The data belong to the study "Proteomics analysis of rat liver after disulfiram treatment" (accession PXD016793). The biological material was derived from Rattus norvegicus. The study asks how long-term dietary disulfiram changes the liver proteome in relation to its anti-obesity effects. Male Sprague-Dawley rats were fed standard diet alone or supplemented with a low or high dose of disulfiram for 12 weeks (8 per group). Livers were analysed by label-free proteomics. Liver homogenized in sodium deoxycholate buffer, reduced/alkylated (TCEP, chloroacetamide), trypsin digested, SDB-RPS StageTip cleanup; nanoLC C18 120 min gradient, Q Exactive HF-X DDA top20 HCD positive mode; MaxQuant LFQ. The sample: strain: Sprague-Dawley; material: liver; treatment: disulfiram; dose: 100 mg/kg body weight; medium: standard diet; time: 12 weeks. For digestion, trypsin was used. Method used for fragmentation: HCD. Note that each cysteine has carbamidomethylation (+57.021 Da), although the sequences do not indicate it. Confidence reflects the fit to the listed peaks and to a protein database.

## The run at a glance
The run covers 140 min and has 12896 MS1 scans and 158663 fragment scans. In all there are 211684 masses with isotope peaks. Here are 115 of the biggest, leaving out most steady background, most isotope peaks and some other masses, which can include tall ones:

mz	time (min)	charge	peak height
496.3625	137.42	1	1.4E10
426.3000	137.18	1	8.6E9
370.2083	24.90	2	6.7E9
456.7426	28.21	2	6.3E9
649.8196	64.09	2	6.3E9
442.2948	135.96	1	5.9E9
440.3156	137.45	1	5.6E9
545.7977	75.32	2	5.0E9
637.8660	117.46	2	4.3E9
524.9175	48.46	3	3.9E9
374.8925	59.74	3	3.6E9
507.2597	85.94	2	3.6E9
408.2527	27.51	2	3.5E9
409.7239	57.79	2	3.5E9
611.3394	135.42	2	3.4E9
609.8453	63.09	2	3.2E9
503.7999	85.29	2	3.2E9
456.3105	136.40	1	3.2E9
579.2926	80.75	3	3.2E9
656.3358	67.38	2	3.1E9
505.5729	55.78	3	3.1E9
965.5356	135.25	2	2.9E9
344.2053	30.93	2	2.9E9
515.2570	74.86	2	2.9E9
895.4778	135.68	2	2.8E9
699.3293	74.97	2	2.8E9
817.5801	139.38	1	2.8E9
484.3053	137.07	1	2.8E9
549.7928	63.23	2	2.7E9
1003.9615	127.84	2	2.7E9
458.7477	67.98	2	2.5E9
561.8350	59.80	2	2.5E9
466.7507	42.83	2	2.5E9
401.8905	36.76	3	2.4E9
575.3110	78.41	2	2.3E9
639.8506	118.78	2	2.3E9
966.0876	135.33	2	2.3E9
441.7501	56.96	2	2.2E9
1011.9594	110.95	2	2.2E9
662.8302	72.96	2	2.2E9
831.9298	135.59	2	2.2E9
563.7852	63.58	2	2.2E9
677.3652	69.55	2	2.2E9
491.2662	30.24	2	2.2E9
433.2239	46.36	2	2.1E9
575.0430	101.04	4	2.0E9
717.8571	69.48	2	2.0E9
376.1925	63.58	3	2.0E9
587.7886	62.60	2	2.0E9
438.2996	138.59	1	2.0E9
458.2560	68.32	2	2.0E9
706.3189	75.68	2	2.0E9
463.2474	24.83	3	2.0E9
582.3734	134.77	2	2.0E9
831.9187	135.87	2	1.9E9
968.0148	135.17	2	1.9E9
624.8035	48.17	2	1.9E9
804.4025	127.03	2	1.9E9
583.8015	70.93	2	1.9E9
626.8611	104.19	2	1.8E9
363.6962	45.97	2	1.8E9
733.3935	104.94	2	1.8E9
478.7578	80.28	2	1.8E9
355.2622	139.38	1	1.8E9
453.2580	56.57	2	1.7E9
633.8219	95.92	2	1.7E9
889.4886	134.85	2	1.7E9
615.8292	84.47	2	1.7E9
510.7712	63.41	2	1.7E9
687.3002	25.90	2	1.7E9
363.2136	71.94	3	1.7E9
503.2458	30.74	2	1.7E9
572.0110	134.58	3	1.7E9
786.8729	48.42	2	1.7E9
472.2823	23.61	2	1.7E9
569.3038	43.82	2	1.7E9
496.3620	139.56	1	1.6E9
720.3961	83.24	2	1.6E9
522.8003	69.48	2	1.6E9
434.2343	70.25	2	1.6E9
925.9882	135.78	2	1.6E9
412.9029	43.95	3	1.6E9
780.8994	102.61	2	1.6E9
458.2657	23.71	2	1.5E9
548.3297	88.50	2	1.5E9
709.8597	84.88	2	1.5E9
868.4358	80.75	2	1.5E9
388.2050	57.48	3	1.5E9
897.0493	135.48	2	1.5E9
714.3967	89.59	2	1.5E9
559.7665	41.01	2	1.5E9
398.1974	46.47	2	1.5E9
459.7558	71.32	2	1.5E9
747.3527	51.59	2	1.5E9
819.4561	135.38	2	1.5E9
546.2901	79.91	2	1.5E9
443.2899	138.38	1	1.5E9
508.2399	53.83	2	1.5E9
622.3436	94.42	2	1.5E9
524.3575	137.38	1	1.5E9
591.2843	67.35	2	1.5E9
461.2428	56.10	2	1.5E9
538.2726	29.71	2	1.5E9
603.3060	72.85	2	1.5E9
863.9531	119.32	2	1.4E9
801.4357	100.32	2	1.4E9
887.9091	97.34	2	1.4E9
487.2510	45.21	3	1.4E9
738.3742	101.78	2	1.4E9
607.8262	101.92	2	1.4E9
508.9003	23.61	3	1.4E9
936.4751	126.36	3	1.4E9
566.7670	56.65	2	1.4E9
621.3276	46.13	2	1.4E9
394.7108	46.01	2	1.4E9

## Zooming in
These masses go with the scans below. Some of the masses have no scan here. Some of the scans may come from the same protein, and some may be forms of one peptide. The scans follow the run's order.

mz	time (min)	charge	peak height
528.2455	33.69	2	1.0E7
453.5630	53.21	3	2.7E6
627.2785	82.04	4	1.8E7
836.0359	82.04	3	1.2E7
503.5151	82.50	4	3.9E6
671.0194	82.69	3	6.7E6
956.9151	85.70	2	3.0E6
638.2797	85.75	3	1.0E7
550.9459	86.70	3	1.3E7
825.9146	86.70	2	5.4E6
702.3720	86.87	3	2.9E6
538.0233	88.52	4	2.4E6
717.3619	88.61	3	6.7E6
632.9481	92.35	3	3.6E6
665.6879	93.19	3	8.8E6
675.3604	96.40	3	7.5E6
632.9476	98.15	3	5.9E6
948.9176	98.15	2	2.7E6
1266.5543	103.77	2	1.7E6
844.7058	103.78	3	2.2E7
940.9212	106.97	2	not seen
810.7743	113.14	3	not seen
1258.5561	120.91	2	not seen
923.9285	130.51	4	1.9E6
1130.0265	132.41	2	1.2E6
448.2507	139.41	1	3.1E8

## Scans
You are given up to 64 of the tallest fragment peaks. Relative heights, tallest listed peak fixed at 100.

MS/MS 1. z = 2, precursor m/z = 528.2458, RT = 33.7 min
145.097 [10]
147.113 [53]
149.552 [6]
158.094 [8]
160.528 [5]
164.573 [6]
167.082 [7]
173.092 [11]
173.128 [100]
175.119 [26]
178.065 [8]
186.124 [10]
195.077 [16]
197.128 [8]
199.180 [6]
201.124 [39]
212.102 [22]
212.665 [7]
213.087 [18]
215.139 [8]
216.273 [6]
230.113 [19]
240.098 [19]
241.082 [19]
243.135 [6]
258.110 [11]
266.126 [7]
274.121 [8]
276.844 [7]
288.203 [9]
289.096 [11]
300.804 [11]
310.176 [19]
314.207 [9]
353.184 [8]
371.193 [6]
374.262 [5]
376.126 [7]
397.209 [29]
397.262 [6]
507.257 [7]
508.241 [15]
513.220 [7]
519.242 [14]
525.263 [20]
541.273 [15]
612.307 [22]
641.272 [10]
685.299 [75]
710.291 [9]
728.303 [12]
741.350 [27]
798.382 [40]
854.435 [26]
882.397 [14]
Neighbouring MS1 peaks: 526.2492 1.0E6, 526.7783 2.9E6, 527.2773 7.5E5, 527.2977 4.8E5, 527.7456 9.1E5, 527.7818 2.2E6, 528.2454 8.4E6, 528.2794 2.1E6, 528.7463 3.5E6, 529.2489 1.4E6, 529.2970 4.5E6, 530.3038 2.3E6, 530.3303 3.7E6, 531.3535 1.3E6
ID: QEICQSYK (99%)
Protein: Annexin A6 (Anxa6, P48037)
Identified fragments: 685.299 is y5; 147.113 is y1; 798.382 is y6; 397.209 is y3; 525.263 is y4; 230.113 is a2; 240.098 is b2-H2O; 241.082 is b2-NH3; 310.176 is y2; 508.241 is y4-NH3; 519.242 is precursor-H2O++; 728.303 is b6-H2O; 258.110 is b2; 289.096 is internal CQ; 641.272 is b5-H2O; 215.139 is internal EI-CO; 274.121 is internal IC; 353.184 is b3-H2O; 507.257 is y4-H2O; 371.193 is b3; 243.135 is internal EI
Further peaks fit a co-eluting peptide: SLLEAHQEK (2+), giving 201.124 is b2; 314.207 is b3; 541.273 is y4; 612.307 is y5; 741.350 is y6; 854.435 is y7

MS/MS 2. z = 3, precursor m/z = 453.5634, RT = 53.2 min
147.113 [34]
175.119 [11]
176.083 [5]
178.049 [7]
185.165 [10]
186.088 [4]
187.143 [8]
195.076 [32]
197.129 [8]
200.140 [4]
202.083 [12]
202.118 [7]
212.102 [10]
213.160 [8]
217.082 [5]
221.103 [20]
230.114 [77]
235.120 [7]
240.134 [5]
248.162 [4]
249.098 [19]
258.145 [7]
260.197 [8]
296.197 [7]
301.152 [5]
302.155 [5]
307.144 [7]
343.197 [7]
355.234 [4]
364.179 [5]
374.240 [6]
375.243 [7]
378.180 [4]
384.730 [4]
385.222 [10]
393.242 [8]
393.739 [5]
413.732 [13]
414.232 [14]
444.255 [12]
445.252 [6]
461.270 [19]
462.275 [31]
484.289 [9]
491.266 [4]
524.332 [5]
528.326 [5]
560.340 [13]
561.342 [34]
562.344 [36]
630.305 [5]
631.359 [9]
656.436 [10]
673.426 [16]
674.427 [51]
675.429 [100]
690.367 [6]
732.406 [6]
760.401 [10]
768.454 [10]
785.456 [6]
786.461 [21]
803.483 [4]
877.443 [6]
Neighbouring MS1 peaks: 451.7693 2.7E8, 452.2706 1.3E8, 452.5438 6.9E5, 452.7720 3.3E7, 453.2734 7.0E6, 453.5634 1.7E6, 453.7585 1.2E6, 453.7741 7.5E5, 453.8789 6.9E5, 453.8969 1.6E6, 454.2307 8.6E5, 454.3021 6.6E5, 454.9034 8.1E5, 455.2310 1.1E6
ID: VGTSHGITDLACK (90%)
Protein: RCG21708, isoform CRA_a (Mettl27, A6J0G7)
Identified fragments: 147.113 is y1; 307.144 is y2; 258.145 is b3; 877.443 is y8; 630.305 is y12++; 240.134 is b3-H2O; 491.266 is y4; 378.180 is y3
Further peaks fit a co-eluting peptide: RLDVFEK (2+), giving 385.222 is b3; 484.289 is b4; 631.359 is b5; 760.401 is b6

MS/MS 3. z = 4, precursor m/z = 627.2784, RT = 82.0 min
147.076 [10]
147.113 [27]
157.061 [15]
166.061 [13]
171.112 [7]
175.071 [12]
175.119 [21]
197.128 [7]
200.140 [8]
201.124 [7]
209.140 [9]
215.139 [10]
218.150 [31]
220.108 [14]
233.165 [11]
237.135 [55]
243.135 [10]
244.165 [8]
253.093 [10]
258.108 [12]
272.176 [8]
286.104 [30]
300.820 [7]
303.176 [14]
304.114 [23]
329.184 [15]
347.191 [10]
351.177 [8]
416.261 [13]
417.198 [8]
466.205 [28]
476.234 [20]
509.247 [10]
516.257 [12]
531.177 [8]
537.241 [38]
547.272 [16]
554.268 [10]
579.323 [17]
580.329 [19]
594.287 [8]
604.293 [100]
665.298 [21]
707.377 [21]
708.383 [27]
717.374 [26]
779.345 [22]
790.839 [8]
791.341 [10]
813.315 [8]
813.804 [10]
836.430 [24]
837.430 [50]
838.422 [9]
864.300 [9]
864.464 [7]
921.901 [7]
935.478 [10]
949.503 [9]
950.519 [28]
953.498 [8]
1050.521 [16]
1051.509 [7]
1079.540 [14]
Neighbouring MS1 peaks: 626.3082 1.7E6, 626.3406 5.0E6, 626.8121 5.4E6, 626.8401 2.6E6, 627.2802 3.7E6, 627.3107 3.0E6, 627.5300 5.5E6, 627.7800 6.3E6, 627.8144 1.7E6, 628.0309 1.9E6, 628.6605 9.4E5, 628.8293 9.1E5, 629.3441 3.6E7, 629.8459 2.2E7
ID: VHNDAQNFDYDHDAFLGAEEAK (99%)
Protein: Calumenin (Calu, A6IEC6)
Identified fragments: 604.293 is y6; 237.135 is b2; 537.241 is b5; 218.150 is y2; 466.205 is b4; 147.113 is y1; 717.374 is y7; 779.345 is b7; 665.298 is b6; 476.234 is y4; 547.272 is y5; 1050.521 is y10; 329.184 is y3-H2O; 258.108 is internal GAE; 935.478 is y9; 253.093 is internal DH; 347.191 is y3; 509.247 is a5; 791.341 is y14++ M+1; 209.140 is a2; 200.140 is y2-H2O; 790.839 is y14++; 594.287 is y11++; 813.315 is b14-NH3++; 351.177 is b3; 201.124 is y2-NH3; 171.112 is internal LG
Further peaks fit a co-eluting peptide: SSELEQYLQR (2+), giving 175.071 is b2; 175.119 is y1; 303.176 is y2; 304.114 is b3; 416.261 is y3; 417.198 is b4; 579.323 is y4; 836.430 is y6; 949.503 is y7

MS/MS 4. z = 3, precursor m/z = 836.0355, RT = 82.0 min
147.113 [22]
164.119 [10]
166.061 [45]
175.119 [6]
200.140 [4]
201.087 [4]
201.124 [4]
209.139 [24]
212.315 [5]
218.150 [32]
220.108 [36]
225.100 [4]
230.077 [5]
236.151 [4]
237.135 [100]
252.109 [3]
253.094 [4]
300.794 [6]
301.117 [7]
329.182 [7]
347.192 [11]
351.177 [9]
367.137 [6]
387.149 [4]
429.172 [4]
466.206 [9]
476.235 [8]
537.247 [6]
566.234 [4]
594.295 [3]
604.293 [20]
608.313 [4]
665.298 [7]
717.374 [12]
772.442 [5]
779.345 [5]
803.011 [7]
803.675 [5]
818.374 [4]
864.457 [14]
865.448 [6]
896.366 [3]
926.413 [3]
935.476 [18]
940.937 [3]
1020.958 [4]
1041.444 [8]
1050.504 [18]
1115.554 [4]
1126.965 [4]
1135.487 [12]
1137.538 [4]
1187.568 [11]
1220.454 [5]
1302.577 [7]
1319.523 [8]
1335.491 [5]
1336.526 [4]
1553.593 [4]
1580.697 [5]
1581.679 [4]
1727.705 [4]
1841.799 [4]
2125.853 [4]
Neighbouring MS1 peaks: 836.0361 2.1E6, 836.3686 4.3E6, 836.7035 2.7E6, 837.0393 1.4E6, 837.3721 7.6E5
The same neutral mass as scan 3, in a different charge state and at about the same time. Recurring here: that scan's y2, y3, y4, y6, y7, y9, y10 and y11++.
ID: VHNDAQNFDYDHDAFLGAEEAK (99%)
Protein: Calumenin (Calu, A6IEC6)
Identified fragments: 237.135 is b2; 218.150 is y2; 209.139 is a2; 147.113 is y1; 604.293 is y6; 935.476 is y9; 1050.504 is y10; 864.457 is y8; 717.374 is y7; 1135.487 is y20++; 347.192 is y3; 1187.568 is y11; 351.177 is b3; 466.206 is b4; 476.235 is y4; 1319.523 is b11; 1041.444 is b9; 329.182 is y3-H2O; 803.011 is y21+++; 1302.577 is y12; 301.117 is internal NDA; 665.298 is b6; 537.247 is b5; 367.137 is internal HND; 779.345 is b7; 230.077 is internal ND; 1580.697 is y14; 200.140 is y2-H2O; 201.124 is y2-NH3; 387.149 is internal GAEE; 1020.958 is y18++; 429.172 is internal NDAQ; 1553.593 is b13-H2O; 1841.799 is y16; 1126.965 is y20-NH3++; 225.100 is internal DH-CO; 201.087 is internal AE; 253.094 is internal DH; 926.413 is b8; 594.295 is y11++; 252.109 is internal HN

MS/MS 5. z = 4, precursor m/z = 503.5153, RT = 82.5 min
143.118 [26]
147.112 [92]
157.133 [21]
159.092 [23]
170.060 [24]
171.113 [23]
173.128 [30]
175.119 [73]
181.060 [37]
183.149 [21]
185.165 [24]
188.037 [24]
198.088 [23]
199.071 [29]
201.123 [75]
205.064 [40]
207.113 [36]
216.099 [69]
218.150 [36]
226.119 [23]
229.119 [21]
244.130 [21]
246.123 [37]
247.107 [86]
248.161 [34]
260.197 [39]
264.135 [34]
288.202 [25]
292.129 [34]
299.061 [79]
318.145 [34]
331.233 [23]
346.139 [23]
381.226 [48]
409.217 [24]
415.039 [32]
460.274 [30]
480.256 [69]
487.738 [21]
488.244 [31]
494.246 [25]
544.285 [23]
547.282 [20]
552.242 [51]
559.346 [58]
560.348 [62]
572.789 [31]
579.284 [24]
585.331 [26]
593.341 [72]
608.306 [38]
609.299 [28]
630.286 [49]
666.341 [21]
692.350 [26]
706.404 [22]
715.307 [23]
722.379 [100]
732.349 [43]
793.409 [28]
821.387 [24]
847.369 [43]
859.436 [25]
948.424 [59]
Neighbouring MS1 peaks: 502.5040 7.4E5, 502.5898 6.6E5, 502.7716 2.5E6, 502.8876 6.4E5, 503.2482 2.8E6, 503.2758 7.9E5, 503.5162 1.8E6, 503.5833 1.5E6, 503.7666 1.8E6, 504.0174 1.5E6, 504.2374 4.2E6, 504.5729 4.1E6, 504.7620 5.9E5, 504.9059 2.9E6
ID: LGM(ox)IVDKIDTDKDGFVTK (90%)
Protein: Calumenin (Calu, A6IEC6)
Identified fragments: 147.112 is y1; 248.161 is y2; 318.145 is b3; 609.299 is b11++; 143.118 is a2; 171.113 is b2; 666.341 is y6
Further peaks fit a co-eluting peptide: QYAGLDHELAFSR (3+), giving 175.119 is y1; 292.129 is b2; 409.217 is y3; 480.256 is y4; 593.341 is y5; 722.379 is y6; 859.436 is y7

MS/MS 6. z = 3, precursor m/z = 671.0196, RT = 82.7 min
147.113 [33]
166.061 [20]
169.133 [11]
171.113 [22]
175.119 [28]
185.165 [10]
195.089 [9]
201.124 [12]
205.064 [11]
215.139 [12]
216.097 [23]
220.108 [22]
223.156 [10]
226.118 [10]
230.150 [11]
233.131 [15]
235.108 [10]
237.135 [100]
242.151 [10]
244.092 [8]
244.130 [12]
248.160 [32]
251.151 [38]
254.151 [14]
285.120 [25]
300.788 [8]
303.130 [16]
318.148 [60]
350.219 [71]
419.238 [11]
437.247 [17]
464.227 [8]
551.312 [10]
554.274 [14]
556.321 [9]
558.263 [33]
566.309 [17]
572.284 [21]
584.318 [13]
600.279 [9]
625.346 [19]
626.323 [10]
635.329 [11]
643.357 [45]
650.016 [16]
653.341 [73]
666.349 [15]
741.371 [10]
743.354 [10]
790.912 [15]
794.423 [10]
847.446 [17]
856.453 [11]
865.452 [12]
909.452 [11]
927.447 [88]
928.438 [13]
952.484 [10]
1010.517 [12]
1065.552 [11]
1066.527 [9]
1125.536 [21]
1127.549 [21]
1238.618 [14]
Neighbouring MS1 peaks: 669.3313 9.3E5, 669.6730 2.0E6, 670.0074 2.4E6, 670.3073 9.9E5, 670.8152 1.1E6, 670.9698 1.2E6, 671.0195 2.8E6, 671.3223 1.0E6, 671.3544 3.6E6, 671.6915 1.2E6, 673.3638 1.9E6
The same neutral mass as scan 5, at another charge and at about the same time. The peaks in common include that scan's b2, b3, y1, y2 and y6.
ID: LGM(ox)IVDKIDTDKDGFVTK (99%)
Protein: Calumenin (Calu, A6IEC6)
Identified fragments: 318.148 is b3; 147.113 is y1; 248.160 is y2; 171.113 is b2; 1125.536 is y10; 847.446 is y15++; 790.912 is y14++; 666.349 is y6; 1238.618 is y11; 554.274 is y10-H2O++; 254.151 is b3-CH4SO; 1010.517 is y9; 230.150 is y2-H2O; 909.452 is y8; 741.371 is y13++; 551.312 is y5

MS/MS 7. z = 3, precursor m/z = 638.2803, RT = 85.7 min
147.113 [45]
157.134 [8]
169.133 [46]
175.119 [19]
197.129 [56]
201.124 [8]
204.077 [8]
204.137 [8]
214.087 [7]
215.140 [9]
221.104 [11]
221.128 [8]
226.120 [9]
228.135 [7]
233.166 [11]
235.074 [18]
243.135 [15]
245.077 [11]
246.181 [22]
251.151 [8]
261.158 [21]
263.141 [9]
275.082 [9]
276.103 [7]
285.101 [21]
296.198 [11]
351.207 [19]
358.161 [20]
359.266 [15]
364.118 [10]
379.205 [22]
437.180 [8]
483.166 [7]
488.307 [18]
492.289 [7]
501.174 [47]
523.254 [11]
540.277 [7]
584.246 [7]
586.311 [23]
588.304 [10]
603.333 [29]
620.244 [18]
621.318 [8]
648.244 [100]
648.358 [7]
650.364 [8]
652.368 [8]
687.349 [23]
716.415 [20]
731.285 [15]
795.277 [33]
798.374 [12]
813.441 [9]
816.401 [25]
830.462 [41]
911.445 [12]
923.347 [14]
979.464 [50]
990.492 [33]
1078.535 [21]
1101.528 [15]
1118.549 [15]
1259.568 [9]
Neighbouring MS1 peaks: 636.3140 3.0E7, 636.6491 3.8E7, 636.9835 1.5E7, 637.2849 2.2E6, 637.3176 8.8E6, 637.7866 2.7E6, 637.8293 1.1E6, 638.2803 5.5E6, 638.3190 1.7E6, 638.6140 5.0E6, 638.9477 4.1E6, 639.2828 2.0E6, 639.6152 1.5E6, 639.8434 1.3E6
ID: HM(ox)SEFM(ox)QCNLDELVK (99%)
Protein: Proteasome subunit alpha type-1 (Psma1, P18420)
Identified fragments: 648.244 is b5; 501.174 is b4; 147.113 is y1; 830.462 is y7; 990.492 is y8; 795.277 is b6; 603.333 is y5; 586.311 is y5-NH3; 246.181 is y2; 285.101 is b2; 358.161 is internal LDE; 716.415 is y6; 235.074 is internal M(ox)S; 488.307 is y4; 620.244 is a5; 1118.549 is y9; 359.266 is y3; 1101.528 is y9-NH3; 731.285 is b6-CH4SO; 243.135 is internal EL; 221.104 is b2-CH4SO; 245.077 is internal DE; 364.118 is internal M(ox)SE; 275.082 is internal CN; 813.441 is y7-NH3; 215.140 is internal EL-CO; 437.180 is b4-CH4SO; 483.166 is b4-H2O; 228.135 is internal NL; 584.246 is b5-CH4SO; 276.103 is internal M(ox)Q

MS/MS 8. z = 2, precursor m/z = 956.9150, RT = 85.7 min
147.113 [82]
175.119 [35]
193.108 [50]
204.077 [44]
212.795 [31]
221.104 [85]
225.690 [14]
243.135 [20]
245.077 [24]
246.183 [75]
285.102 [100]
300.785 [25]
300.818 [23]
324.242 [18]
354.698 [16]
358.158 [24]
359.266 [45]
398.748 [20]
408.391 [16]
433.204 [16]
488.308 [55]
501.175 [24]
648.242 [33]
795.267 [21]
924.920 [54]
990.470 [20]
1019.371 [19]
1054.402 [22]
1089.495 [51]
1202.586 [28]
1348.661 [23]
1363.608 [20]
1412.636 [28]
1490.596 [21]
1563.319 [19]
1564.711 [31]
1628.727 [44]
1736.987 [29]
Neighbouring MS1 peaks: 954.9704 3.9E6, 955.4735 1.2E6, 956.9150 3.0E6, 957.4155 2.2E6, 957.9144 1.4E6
The same neutral mass as scan 7, in a different charge state and at about the same time. The peaks in common include that scan's b2, b4, b5, b6, y1, y2, y3 and y4.
ID: HM(ox)SEFM(ox)QCNLDELVK (99%)
Protein: Proteasome subunit alpha type-1 (Psma1, P18420)
Identified fragments: 285.102 is b2; 221.104 is b2-CH4SO; 147.113 is y1; 246.183 is y2; 488.308 is y4; 924.920 is precursor-CH4SO++; 359.266 is y3; 1628.727 is y13; 648.242 is b5; 1412.636 is y11; 501.175 is b4; 358.158 is internal LDE; 1348.661 is y11-CH4SO; 795.267 is b6; 1019.371 is b8-CH4SO

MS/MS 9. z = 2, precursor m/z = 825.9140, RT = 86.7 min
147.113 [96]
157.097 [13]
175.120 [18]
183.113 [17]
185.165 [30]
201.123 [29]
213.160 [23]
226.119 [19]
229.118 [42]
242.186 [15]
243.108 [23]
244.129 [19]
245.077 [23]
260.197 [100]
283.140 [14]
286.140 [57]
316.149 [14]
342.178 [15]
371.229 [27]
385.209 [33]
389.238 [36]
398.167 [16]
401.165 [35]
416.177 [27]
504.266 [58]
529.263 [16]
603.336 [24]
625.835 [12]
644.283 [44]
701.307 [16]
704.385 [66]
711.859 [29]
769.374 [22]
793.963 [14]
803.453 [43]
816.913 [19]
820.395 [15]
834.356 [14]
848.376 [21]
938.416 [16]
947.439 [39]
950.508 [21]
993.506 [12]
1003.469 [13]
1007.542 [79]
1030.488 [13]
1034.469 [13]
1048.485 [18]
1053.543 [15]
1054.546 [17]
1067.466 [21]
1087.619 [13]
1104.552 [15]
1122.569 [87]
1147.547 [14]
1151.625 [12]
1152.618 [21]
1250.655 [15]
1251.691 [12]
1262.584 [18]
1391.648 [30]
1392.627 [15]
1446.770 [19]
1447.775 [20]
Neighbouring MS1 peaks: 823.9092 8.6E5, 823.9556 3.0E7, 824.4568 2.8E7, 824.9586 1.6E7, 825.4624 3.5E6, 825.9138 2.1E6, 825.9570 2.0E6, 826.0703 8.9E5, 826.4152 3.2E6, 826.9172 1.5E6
ID: IDGDKDGFVTVDELK (99%)
Protein: a variant or close relative of Calumenin (Calu, A6IEC6)
Identified fragments: 260.197 is y2; 147.113 is y1; 1122.569 is y10; 1007.542 is y9; 704.385 is y6; 504.266 is y4; 286.140 is b3; 644.283 is b6; 803.453 is y7; 229.118 is b2; 947.439 is b9; 389.238 is y3; 401.165 is b4; 1391.648 is b13; 711.859 is y13++; 201.123 is a2; 416.177 is b8-NH3++; 371.229 is y3-H2O; 603.336 is y5; 245.077 is internal DE; 769.374 is y14++; 848.376 is b8; 950.508 is y8; 244.129 is internal DK; 816.913 is precursor-H2O++; 1262.584 is b12; 1048.485 is b10; 529.263 is b5; 701.307 is b7; 1250.655 is y11; 242.186 is y2-H2O; 1104.552 is y10-H2O; 316.149 is internal TVD; 1147.547 is b11; 1030.488 is b10-H2O; 625.835 is y11++

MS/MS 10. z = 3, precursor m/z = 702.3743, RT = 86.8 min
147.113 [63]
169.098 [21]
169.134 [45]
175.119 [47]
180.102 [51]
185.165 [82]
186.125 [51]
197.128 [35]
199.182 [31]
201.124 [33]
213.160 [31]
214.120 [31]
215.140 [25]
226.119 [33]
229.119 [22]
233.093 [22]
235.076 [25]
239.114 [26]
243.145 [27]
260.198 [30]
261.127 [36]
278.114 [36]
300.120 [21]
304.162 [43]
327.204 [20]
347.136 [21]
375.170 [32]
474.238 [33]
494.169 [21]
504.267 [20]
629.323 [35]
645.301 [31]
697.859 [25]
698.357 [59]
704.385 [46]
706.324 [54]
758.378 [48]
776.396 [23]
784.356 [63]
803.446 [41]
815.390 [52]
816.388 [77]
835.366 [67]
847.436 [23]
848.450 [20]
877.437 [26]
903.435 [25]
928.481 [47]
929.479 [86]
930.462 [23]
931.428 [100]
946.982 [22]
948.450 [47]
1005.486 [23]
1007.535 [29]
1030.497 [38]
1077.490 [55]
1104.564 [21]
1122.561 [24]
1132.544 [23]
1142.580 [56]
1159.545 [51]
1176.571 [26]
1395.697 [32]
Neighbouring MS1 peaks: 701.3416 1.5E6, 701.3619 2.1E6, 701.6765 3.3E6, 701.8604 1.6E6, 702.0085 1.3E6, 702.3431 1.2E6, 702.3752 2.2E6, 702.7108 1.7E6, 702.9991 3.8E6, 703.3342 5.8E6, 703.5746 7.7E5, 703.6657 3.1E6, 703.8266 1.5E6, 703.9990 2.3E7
Relative to scan 9, this peptide measures about 454.29 Da heavier. Shared peaks include scan 9's y1, y2, y4, y6, y7, y9 and y10.
ID: IVNKIDGDKDGFVTVDELK (99%)
Protein: a variant or close relative of Calumenin (Calu, A6IEC6)
Identified fragments: 185.165 is a2; 147.113 is y1; 704.385 is y6; 803.446 is y7; 213.160 is b2; 260.198 is y2; 1007.535 is y9; 1122.561 is y10; 946.982 is y17++; 1104.564 is y10-H2O; 504.267 is y4; 327.204 is b3
Further peaks fit a co-eluting peptide: IM(ox)NVIGEPIDER (2+), giving 175.119 is y1; 261.127 is b2; 304.162 is y2; 375.170 is b3; 474.238 is b4; 629.323 is y5; 815.390 is y7; 928.481 is y8

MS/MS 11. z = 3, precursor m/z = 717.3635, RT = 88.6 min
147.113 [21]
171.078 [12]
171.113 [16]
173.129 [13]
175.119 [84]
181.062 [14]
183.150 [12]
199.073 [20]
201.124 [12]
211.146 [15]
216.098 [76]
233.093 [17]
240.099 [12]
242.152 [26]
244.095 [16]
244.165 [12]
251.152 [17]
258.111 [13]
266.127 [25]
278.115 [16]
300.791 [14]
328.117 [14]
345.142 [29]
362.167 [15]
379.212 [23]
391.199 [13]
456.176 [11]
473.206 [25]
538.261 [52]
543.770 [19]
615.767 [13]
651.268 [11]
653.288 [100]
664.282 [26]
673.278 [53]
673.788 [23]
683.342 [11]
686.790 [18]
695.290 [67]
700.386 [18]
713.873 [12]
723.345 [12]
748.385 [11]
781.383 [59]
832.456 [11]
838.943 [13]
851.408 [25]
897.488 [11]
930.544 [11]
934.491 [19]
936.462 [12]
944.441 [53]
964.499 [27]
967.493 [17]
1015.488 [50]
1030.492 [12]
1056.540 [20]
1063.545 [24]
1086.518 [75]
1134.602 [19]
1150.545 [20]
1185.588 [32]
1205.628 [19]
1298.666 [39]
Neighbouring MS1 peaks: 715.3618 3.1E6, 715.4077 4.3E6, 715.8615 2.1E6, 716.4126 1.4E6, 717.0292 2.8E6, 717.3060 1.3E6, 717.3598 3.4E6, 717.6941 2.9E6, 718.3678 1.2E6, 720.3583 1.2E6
ID: TNEQIHQLVAAYKDAYER with an M+1 precursor (99%)
Protein: Annexin A6 (Anxa6, P48037)
Identified fragments: 653.288 is y5; 175.119 is y1; 216.098 is b2; 1086.518 is y9; 781.383 is y6; 944.441 is y7; 538.261 is y4; 1015.488 is y8; 1298.666 is y11; 1185.588 is y10; 345.142 is b3; 964.499 is b8; 242.152 is internal QI; 473.206 is b4; 266.127 is internal HQ; 851.408 is b7; 1063.545 is b9; 379.212 is internal QIH; 199.073 is b2-NH3; 1134.602 is b10; 1205.628 is b11; 543.770 is y9++; 967.493 is y16++; 251.152 is internal IH; 171.113 is internal VA; 244.095 is internal NE; 328.117 is b3-NH3; 838.943 is y14++; 391.199 is y6++; 258.111 is internal EQ; 723.345 is b6; 240.099 is internal EQ-H2O; 713.873 is y12++; 683.342 is y17+++; 456.176 is b4-NH3

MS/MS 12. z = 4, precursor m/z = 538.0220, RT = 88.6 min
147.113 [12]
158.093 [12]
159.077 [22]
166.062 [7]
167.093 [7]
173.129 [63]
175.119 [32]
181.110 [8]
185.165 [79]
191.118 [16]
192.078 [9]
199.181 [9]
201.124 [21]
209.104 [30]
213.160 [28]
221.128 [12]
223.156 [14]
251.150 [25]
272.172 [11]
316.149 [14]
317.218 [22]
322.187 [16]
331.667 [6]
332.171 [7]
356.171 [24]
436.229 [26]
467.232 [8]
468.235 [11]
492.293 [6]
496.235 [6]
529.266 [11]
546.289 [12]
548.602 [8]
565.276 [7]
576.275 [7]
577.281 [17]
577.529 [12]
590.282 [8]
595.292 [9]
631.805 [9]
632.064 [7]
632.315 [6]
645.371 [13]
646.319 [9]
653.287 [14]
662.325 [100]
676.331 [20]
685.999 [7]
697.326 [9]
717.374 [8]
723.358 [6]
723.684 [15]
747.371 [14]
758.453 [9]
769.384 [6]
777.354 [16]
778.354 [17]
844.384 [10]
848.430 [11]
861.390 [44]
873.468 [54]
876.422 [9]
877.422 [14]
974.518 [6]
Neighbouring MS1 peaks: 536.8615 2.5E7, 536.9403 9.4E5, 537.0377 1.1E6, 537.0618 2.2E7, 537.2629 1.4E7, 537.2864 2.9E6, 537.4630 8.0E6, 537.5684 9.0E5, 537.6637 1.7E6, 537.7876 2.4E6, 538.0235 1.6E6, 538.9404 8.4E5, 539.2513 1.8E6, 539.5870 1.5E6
ID: TNEQIHQLVAAYKDAYER (60%) / other (40%)
Protein: Annexin A6 (Anxa6, P48037), if the peptide is right
Identified fragments: 175.119 is y1; 676.331 is b12-NH3++; 653.287 is y5; 158.093 is y1-NH3; 467.232 is y3

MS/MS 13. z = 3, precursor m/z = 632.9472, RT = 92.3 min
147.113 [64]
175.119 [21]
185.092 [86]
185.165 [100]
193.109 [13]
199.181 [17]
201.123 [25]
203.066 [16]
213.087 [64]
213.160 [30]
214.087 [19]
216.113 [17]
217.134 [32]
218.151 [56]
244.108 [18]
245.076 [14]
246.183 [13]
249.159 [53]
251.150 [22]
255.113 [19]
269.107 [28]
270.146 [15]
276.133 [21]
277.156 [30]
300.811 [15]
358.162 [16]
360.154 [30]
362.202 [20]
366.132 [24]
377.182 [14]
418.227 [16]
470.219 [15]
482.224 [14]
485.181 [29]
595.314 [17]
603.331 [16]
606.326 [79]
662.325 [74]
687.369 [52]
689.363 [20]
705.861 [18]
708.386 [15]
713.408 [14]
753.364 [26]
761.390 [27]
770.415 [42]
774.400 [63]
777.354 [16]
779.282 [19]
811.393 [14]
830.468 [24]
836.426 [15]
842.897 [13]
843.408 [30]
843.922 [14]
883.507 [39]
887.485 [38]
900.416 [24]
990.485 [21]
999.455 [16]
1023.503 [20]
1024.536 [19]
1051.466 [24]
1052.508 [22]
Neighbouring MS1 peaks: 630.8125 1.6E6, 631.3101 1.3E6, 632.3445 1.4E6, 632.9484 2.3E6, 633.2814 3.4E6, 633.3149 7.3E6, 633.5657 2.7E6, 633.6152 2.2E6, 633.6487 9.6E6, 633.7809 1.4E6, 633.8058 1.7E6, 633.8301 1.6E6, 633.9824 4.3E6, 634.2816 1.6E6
Relative to scan 8, this peptide measures about 16.00 Da lighter. The peaks in common include that scan's y1 and y2. Moved by the same mass: that scan's b2 to 269.107, b4 to 485.181, b6 to 779.282.
ID: HMSEFM(ox)QCNLDELVK (90%)
Protein: Proteasome subunit alpha type-1 (Psma1, P18420)
Identified fragments: 147.113 is y1; 485.181 is b4; 269.107 is b2; 830.468 is y7; 990.485 is y8; 779.282 is b6; 603.331 is y5; 246.183 is y2

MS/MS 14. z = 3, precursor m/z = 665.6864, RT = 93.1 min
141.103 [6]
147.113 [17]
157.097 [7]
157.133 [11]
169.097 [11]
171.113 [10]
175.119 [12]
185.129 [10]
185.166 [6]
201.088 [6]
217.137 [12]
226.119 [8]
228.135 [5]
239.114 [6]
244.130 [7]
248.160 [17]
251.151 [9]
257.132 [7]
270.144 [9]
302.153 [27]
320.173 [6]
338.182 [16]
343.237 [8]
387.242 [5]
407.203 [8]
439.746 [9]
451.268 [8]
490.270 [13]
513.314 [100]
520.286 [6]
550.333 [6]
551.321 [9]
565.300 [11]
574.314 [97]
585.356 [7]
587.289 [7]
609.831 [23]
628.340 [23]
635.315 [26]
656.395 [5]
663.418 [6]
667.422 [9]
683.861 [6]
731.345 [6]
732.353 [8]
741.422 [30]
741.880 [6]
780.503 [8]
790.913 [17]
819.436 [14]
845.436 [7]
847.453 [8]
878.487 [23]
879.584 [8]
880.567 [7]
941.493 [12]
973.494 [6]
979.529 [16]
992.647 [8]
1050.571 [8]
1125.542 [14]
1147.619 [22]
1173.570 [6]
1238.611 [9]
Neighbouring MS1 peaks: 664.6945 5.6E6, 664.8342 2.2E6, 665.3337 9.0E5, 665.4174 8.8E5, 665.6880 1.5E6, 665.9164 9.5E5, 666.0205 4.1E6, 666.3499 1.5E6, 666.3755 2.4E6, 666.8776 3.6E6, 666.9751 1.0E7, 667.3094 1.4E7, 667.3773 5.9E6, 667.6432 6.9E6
Against scan 5, this peptide measures about 15.99 Da lighter. Recurring here: that scan's b2, y1 and y2. Shifted by that mass: scan 5's b3 to 302.153.
ID: LGMIVDKIDTDKDGFVTK (99%)
Protein: Calumenin (Calu, A6IEC6)
Identified fragments: 302.153 is b3; 248.160 is y2; 147.113 is y1; 790.913 is y14++; 1125.542 is y10; 941.493 is y17++; 171.113 is b2; 551.321 is y5; 847.453 is y15++; 683.861 is y12++
Further peaks fit a co-eluting peptide: ISHLVLPVQPVK (2+), giving 338.182 is b3; 451.268 is b4; 550.333 is b5; 663.418 is b6; 780.503 is y7; 992.647 is y9

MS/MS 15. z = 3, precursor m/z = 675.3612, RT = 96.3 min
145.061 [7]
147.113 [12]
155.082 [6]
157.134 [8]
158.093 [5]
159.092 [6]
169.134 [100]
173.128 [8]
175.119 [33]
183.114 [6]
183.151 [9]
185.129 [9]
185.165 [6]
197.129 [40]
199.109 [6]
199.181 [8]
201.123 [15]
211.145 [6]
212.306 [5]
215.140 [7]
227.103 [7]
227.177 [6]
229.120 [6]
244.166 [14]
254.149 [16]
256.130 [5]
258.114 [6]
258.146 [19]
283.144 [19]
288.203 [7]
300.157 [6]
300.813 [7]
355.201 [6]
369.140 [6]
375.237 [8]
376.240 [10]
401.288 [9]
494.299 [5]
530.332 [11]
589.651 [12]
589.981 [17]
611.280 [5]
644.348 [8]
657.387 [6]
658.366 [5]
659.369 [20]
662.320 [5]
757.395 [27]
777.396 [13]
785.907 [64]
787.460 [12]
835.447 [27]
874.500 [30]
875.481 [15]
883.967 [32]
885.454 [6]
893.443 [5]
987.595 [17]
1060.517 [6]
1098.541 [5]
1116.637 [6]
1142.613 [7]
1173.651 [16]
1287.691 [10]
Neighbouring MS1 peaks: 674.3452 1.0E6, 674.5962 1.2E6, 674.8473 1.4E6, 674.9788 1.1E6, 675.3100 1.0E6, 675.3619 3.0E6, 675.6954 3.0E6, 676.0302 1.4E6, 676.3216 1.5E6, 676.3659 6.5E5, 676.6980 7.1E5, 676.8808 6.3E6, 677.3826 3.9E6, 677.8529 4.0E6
ID: SGLPVGPENGELSKEELIR (99%)
Protein: Signal recognition particle receptor subunit alpha (Srpra, Q3KRC3)
Identified fragments: 169.134 is internal PV-CO; 785.907 is y14++; 197.129 is internal PV; 175.119 is y1; 883.967 is y16++; 874.500 is y7; 757.395 is y13++; 835.447 is y15++; 659.369 is y5; 258.146 is b3; 589.981 is y16+++ M+1; 987.595 is y8; 1173.651 is y10; 254.149 is internal PVG; 201.123 is internal LS; 777.396 is y14-NH3++; 589.651 is y16+++; 787.460 is y6; 530.332 is y4; 1287.691 is y11; 183.151 is internal LP-CO; 401.288 is y3; 644.348 is y11++; 199.181 is internal LI-CO; 173.128 is internal LS-CO; 288.203 is y2; 227.103 is internal PE; 145.061 is b2; 355.201 is b4; 211.145 is internal LP; 227.177 is internal LI; 199.109 is internal PE-CO; 1116.637 is y9; 183.114 is internal LS-H2O; 300.157 is internal GEL; 155.082 is internal GP; 494.299 is y8++; 158.093 is y1-NH3

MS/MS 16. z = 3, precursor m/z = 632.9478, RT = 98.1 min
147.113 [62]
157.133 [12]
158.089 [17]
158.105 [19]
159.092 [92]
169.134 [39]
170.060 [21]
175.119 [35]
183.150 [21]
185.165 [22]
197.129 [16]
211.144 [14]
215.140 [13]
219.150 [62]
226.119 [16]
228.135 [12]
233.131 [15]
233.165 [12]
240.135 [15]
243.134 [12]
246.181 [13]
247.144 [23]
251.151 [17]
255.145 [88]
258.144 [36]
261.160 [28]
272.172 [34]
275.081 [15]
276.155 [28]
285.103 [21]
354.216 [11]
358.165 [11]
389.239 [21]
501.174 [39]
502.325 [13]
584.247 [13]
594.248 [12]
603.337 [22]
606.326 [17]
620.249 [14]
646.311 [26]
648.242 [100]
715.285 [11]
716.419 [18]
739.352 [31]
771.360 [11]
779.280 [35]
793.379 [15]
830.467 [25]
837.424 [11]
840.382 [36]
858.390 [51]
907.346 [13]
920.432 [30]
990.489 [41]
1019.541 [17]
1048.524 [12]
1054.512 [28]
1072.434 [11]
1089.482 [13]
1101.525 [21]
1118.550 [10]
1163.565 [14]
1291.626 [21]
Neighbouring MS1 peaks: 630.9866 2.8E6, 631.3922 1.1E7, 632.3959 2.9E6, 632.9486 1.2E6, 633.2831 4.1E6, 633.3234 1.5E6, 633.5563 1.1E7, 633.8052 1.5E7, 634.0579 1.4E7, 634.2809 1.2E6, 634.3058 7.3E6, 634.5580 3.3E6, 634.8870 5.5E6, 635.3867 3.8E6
Same precursor as scan 13, but 6 min later. A modification may sit on another residue here, which would move the fragments between the two sites. The peaks in common include that scan's b6, y1, y2, y5, y7 and y8.
ID: HM(ox)SEFMQCNLDELVK (99%)
Protein: Proteasome subunit alpha type-1 (Psma1, P18420)
Identified fragments: 648.242 is b5; 147.113 is y1; 990.489 is y8; 501.174 is b4; 779.280 is b6; 830.467 is y7; 603.337 is y5; 1101.525 is y9-NH3; 285.103 is b2; 716.419 is y6; 620.249 is a5; 246.181 is y2; 584.247 is b5-CH4SO; 907.346 is b7; 715.285 is b6-CH4SO; 1118.550 is y9

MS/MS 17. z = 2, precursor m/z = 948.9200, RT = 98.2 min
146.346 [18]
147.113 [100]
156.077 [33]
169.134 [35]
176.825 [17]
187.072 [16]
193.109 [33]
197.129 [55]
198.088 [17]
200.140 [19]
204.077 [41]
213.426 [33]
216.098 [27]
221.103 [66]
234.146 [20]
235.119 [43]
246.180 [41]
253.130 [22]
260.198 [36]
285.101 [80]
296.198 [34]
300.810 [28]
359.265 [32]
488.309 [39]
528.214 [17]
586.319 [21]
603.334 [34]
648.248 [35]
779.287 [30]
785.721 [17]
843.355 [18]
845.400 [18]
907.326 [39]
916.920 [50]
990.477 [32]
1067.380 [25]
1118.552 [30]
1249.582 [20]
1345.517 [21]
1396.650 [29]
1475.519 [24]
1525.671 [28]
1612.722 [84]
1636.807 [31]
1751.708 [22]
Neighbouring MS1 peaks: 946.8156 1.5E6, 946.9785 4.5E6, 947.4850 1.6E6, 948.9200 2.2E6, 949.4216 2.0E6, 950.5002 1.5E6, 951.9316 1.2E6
The same neutral mass as scan 16, at another charge and at about the same time. Shared peaks include that scan's b5, b6, b7, y1, y2, y5, y8 and y9.
ID: HM(ox)SEFMQCNLDELVK (99%)
Protein: Proteasome subunit alpha type-1 (Psma1, P18420)
Identified fragments: 147.113 is y1; 1612.722 is y13; 285.101 is b2; 221.103 is b2-CH4SO; 916.920 is precursor-CH4SO++; 246.180 is y2; 488.309 is y4; 907.326 is b7; 648.248 is b5; 603.334 is y5; 990.477 is y8; 359.265 is y3; 1118.552 is y9; 779.287 is b6; 1396.650 is y11; 1067.380 is b8; 586.319 is y5-NH3; 1249.582 is y10

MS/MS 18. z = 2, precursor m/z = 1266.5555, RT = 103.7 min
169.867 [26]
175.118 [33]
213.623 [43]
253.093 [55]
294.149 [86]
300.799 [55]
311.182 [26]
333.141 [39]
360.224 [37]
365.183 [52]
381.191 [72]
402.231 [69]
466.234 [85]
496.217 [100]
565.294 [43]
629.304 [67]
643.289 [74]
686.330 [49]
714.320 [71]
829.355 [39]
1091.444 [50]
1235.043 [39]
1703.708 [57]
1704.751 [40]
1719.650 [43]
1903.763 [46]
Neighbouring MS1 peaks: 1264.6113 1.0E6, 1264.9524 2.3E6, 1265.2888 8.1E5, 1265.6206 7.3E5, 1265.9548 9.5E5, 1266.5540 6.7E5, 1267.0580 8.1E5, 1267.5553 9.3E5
ID: GSVHDFADFDANQDAEALYTAM(ox)K (90%)
Protein: Annexin A6 (Anxa6, P48037)
Identified fragments: 496.217 is b5; 294.149 is y2; 466.234 is y4; 643.289 is b6; 381.191 is b4; 714.320 is b7; 629.304 is y5; 253.093 is internal HD; 365.183 is y3; 1091.444 is b10; 686.330 is a7; 829.355 is b8

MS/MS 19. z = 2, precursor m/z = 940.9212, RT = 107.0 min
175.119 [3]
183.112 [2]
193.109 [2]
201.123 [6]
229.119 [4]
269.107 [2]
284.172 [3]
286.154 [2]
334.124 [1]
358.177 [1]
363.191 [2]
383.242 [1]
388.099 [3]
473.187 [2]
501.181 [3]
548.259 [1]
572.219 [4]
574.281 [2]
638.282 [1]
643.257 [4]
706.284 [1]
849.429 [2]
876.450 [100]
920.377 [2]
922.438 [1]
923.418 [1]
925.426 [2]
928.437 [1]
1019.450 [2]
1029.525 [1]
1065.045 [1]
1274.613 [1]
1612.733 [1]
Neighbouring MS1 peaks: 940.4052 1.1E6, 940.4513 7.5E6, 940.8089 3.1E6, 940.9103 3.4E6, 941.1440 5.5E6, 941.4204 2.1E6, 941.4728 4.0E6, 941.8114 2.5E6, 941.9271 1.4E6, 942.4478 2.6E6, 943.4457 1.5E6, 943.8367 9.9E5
ID: HMSEFMQCNLDELVK (60%) / other (40%)
Protein: Proteasome subunit alpha type-1 (Psma1, P18420), if the peptide is right
Identified fragments: 269.107 is b2; 1612.733 is y13

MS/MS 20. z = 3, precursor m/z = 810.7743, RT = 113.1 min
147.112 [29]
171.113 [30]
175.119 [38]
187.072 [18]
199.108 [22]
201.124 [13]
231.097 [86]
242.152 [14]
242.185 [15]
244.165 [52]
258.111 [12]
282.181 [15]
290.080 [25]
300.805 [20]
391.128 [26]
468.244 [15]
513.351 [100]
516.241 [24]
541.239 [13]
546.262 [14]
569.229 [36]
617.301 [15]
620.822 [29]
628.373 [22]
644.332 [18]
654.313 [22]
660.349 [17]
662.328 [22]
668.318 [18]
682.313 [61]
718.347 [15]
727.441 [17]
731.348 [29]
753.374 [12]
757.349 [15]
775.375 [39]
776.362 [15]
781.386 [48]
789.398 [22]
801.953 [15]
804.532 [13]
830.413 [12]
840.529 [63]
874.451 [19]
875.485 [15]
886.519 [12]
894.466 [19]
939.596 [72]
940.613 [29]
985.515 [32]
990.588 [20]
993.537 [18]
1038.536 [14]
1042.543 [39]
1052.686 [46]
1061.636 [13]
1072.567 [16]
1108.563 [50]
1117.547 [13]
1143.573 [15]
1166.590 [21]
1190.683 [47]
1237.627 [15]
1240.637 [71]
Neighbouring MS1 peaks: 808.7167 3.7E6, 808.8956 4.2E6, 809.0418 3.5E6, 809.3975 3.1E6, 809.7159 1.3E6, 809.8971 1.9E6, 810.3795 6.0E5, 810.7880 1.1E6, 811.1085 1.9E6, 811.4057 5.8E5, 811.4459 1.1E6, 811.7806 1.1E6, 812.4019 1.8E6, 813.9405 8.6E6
ID: KLPLAPALGEAEPTGPVETSDLPK (99%)
Protein: Cyclin-K (Ccnk, A1L1L5)
Identified fragments: 1240.637 is y12; 244.165 is y2; 1190.683 is b12; 1042.543 is y10; 985.515 is y9; 147.112 is y1; 620.822 is y12++; 789.398 is y7; 990.588 is b10; 660.349 is y6; 1143.573 is y11; 242.185 is b2; 468.244 is internal PALGE; 282.181 is internal PLA; 804.532 is b8; 1061.636 is b11

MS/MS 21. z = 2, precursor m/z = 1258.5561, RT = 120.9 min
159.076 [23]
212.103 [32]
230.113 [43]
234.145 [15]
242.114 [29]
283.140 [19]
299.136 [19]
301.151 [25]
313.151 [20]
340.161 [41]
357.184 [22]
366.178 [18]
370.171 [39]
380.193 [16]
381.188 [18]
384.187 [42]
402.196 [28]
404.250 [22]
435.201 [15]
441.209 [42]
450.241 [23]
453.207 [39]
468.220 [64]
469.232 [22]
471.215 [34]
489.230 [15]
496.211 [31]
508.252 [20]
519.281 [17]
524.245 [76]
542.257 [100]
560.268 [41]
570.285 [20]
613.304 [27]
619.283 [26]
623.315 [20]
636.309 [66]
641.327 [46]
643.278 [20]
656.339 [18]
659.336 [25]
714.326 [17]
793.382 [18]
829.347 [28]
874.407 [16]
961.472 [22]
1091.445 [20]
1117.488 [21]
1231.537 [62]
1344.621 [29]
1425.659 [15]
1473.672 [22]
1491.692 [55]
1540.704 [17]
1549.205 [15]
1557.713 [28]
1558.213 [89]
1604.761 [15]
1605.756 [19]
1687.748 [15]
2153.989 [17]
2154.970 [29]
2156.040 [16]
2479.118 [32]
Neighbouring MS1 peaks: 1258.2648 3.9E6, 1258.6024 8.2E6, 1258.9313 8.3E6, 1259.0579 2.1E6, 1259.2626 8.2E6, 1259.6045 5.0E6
Relative to scan 18, this peptide measures about 16.00 Da lighter. Recurring here: that scan's b4, b5, b6, b7, b8 and b10. Shifted by that mass: scan 18's y4 to 450.241, y5 to 613.304.
ID: GSVHDFADFDANQDAEALYTAMK (90%)
Protein: Annexin A6 (Anxa6, P48037)
Identified fragments: 468.220 is a5; 496.211 is b5; 829.347 is b8; 613.304 is y5; 450.241 is y4; 643.278 is b6; 1091.445 is b10; 381.188 is b4; 714.326 is b7; 1540.704 is y14; 1425.659 is y13; 1687.748 is y15

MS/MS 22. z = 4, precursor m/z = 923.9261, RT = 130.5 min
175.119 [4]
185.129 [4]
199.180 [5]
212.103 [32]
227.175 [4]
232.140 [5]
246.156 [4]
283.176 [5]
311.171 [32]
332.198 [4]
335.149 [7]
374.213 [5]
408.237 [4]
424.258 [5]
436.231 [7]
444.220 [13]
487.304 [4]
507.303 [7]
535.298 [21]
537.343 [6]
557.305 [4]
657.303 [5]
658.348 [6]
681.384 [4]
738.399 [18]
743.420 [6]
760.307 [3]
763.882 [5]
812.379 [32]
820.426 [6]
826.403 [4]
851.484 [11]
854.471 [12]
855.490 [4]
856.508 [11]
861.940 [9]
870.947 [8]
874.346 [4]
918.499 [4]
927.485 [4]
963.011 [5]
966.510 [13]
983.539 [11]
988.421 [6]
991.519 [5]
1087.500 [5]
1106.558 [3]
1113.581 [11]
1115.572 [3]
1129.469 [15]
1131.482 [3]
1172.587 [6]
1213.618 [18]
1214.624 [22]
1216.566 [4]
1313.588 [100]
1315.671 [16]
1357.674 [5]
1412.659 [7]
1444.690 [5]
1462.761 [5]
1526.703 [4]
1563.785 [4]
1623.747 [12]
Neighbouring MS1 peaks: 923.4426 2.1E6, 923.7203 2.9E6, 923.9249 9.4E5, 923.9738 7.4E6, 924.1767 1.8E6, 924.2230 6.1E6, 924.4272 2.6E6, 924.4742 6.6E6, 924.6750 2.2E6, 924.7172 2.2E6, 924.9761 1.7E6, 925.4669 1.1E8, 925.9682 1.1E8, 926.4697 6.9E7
ID: RPYGVGLLIAGYDDM(ox)GPHVFQTCPSANYFDCR (60%) / other (40%)
Protein: Proteasome subunit alpha type-1 (Psma1, P18420), if the peptide is right
Identified fragments: 1129.469 is y9; 856.508 is b8; 335.149 is y2; 743.420 is b7; 175.119 is y1; 874.346 is y6; 760.307 is y5
Further peaks fit a co-eluting peptide: LGQHVPTLHPTSEELTIAGM(ox)TFTTFDLGGHLQAR (4+), giving 246.156 is y2; 374.213 is y3; 436.231 is b4; 535.298 is b5; 738.399 is y7; 851.484 is y8; 966.510 is y9; 983.539 is b9; 1113.581 is y10; 1214.624 is y11; 1315.671 is y12; 1563.785 is y14

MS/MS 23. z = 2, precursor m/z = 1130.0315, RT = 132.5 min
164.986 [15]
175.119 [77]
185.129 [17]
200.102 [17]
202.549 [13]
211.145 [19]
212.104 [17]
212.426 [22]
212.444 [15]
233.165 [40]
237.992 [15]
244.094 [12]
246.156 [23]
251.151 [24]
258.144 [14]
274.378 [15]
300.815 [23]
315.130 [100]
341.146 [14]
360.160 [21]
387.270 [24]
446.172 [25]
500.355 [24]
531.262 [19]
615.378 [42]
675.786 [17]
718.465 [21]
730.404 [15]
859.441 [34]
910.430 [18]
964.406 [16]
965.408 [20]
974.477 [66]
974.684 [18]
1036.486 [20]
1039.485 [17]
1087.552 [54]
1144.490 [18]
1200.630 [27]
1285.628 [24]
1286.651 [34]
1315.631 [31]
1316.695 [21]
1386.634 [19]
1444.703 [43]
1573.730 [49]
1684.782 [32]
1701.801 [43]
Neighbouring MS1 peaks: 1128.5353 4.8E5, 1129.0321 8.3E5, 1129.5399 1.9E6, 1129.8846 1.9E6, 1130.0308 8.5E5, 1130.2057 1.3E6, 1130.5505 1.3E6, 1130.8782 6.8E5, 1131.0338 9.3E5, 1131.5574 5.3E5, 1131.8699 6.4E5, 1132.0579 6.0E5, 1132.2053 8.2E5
ID: unassigned

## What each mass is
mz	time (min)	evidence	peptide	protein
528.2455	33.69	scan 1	QEICQSYK	Anxa6
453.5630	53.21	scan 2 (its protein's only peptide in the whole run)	VGTSHGITDLACK	Mettl27 (rests on one peptide)
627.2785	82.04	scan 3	VHNDAQNFDYDHDAFLGAEEAK	Calu
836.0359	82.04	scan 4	VHNDAQNFDYDHDAFLGAEEAK	Calu
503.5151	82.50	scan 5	LGM(ox)IVDKIDTDKDGFVTK	Calu
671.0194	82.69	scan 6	LGM(ox)IVDKIDTDKDGFVTK	Calu
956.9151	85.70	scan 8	HM(ox)SEFM(ox)QCNLDELVK	Psma1
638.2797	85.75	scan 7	HM(ox)SEFM(ox)QCNLDELVK	Psma1
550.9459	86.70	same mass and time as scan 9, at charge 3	IDGDKDGFVTVDELK	a variant or close relative of Calu
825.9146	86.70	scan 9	IDGDKDGFVTVDELK	a variant or close relative of Calu
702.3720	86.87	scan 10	IVNKIDGDKDGFVTVDELK	a variant or close relative of Calu
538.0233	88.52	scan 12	TNEQIHQLVAAYKDAYER (uncertain)	Anxa6, if the peptide is right
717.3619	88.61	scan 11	TNEQIHQLVAAYKDAYER with an M+1 precursor	Anxa6
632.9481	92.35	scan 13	HMSEFM(ox)QCNLDELVK	Psma1
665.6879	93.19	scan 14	LGMIVDKIDTDKDGFVTK	Calu
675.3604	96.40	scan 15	SGLPVGPENGELSKEELIR	Srpra
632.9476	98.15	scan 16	HM(ox)SEFMQCNLDELVK	Psma1
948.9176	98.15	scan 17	HM(ox)SEFMQCNLDELVK	Psma1
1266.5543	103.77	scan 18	GSVHDFADFDANQDAEALYTAM(ox)K	Anxa6
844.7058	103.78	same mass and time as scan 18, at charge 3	GSVHDFADFDANQDAEALYTAM(ox)K	Anxa6
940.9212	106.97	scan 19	HMSEFMQCNLDELVK (uncertain)	Psma1, if the peptide is right
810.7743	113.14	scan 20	KLPLAPALGEAEPTGPVETSDLPK	Ccnk
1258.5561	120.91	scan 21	GSVHDFADFDANQDAEALYTAMK	Anxa6
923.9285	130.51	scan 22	RPYGVGLLIAGYDDM(ox)GPHVFQTCPSANYFDCR (uncertain)	Psma1, if the peptide is right
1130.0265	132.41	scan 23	unknown	-
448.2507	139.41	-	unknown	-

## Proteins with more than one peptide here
- Scans 1, 11, 18 and 21: 3 peptides of Annexin A6 (Anxa6, P48037). These scans cover residues 12-34, 56-63 and 123-140 of its 673 residues. Scan 12 may belong here too.
- Scans 3, 4, 5, 6, 9, 10 and 14: 4 peptides of Calumenin (Calu, A6IEC6) or of its close relatives.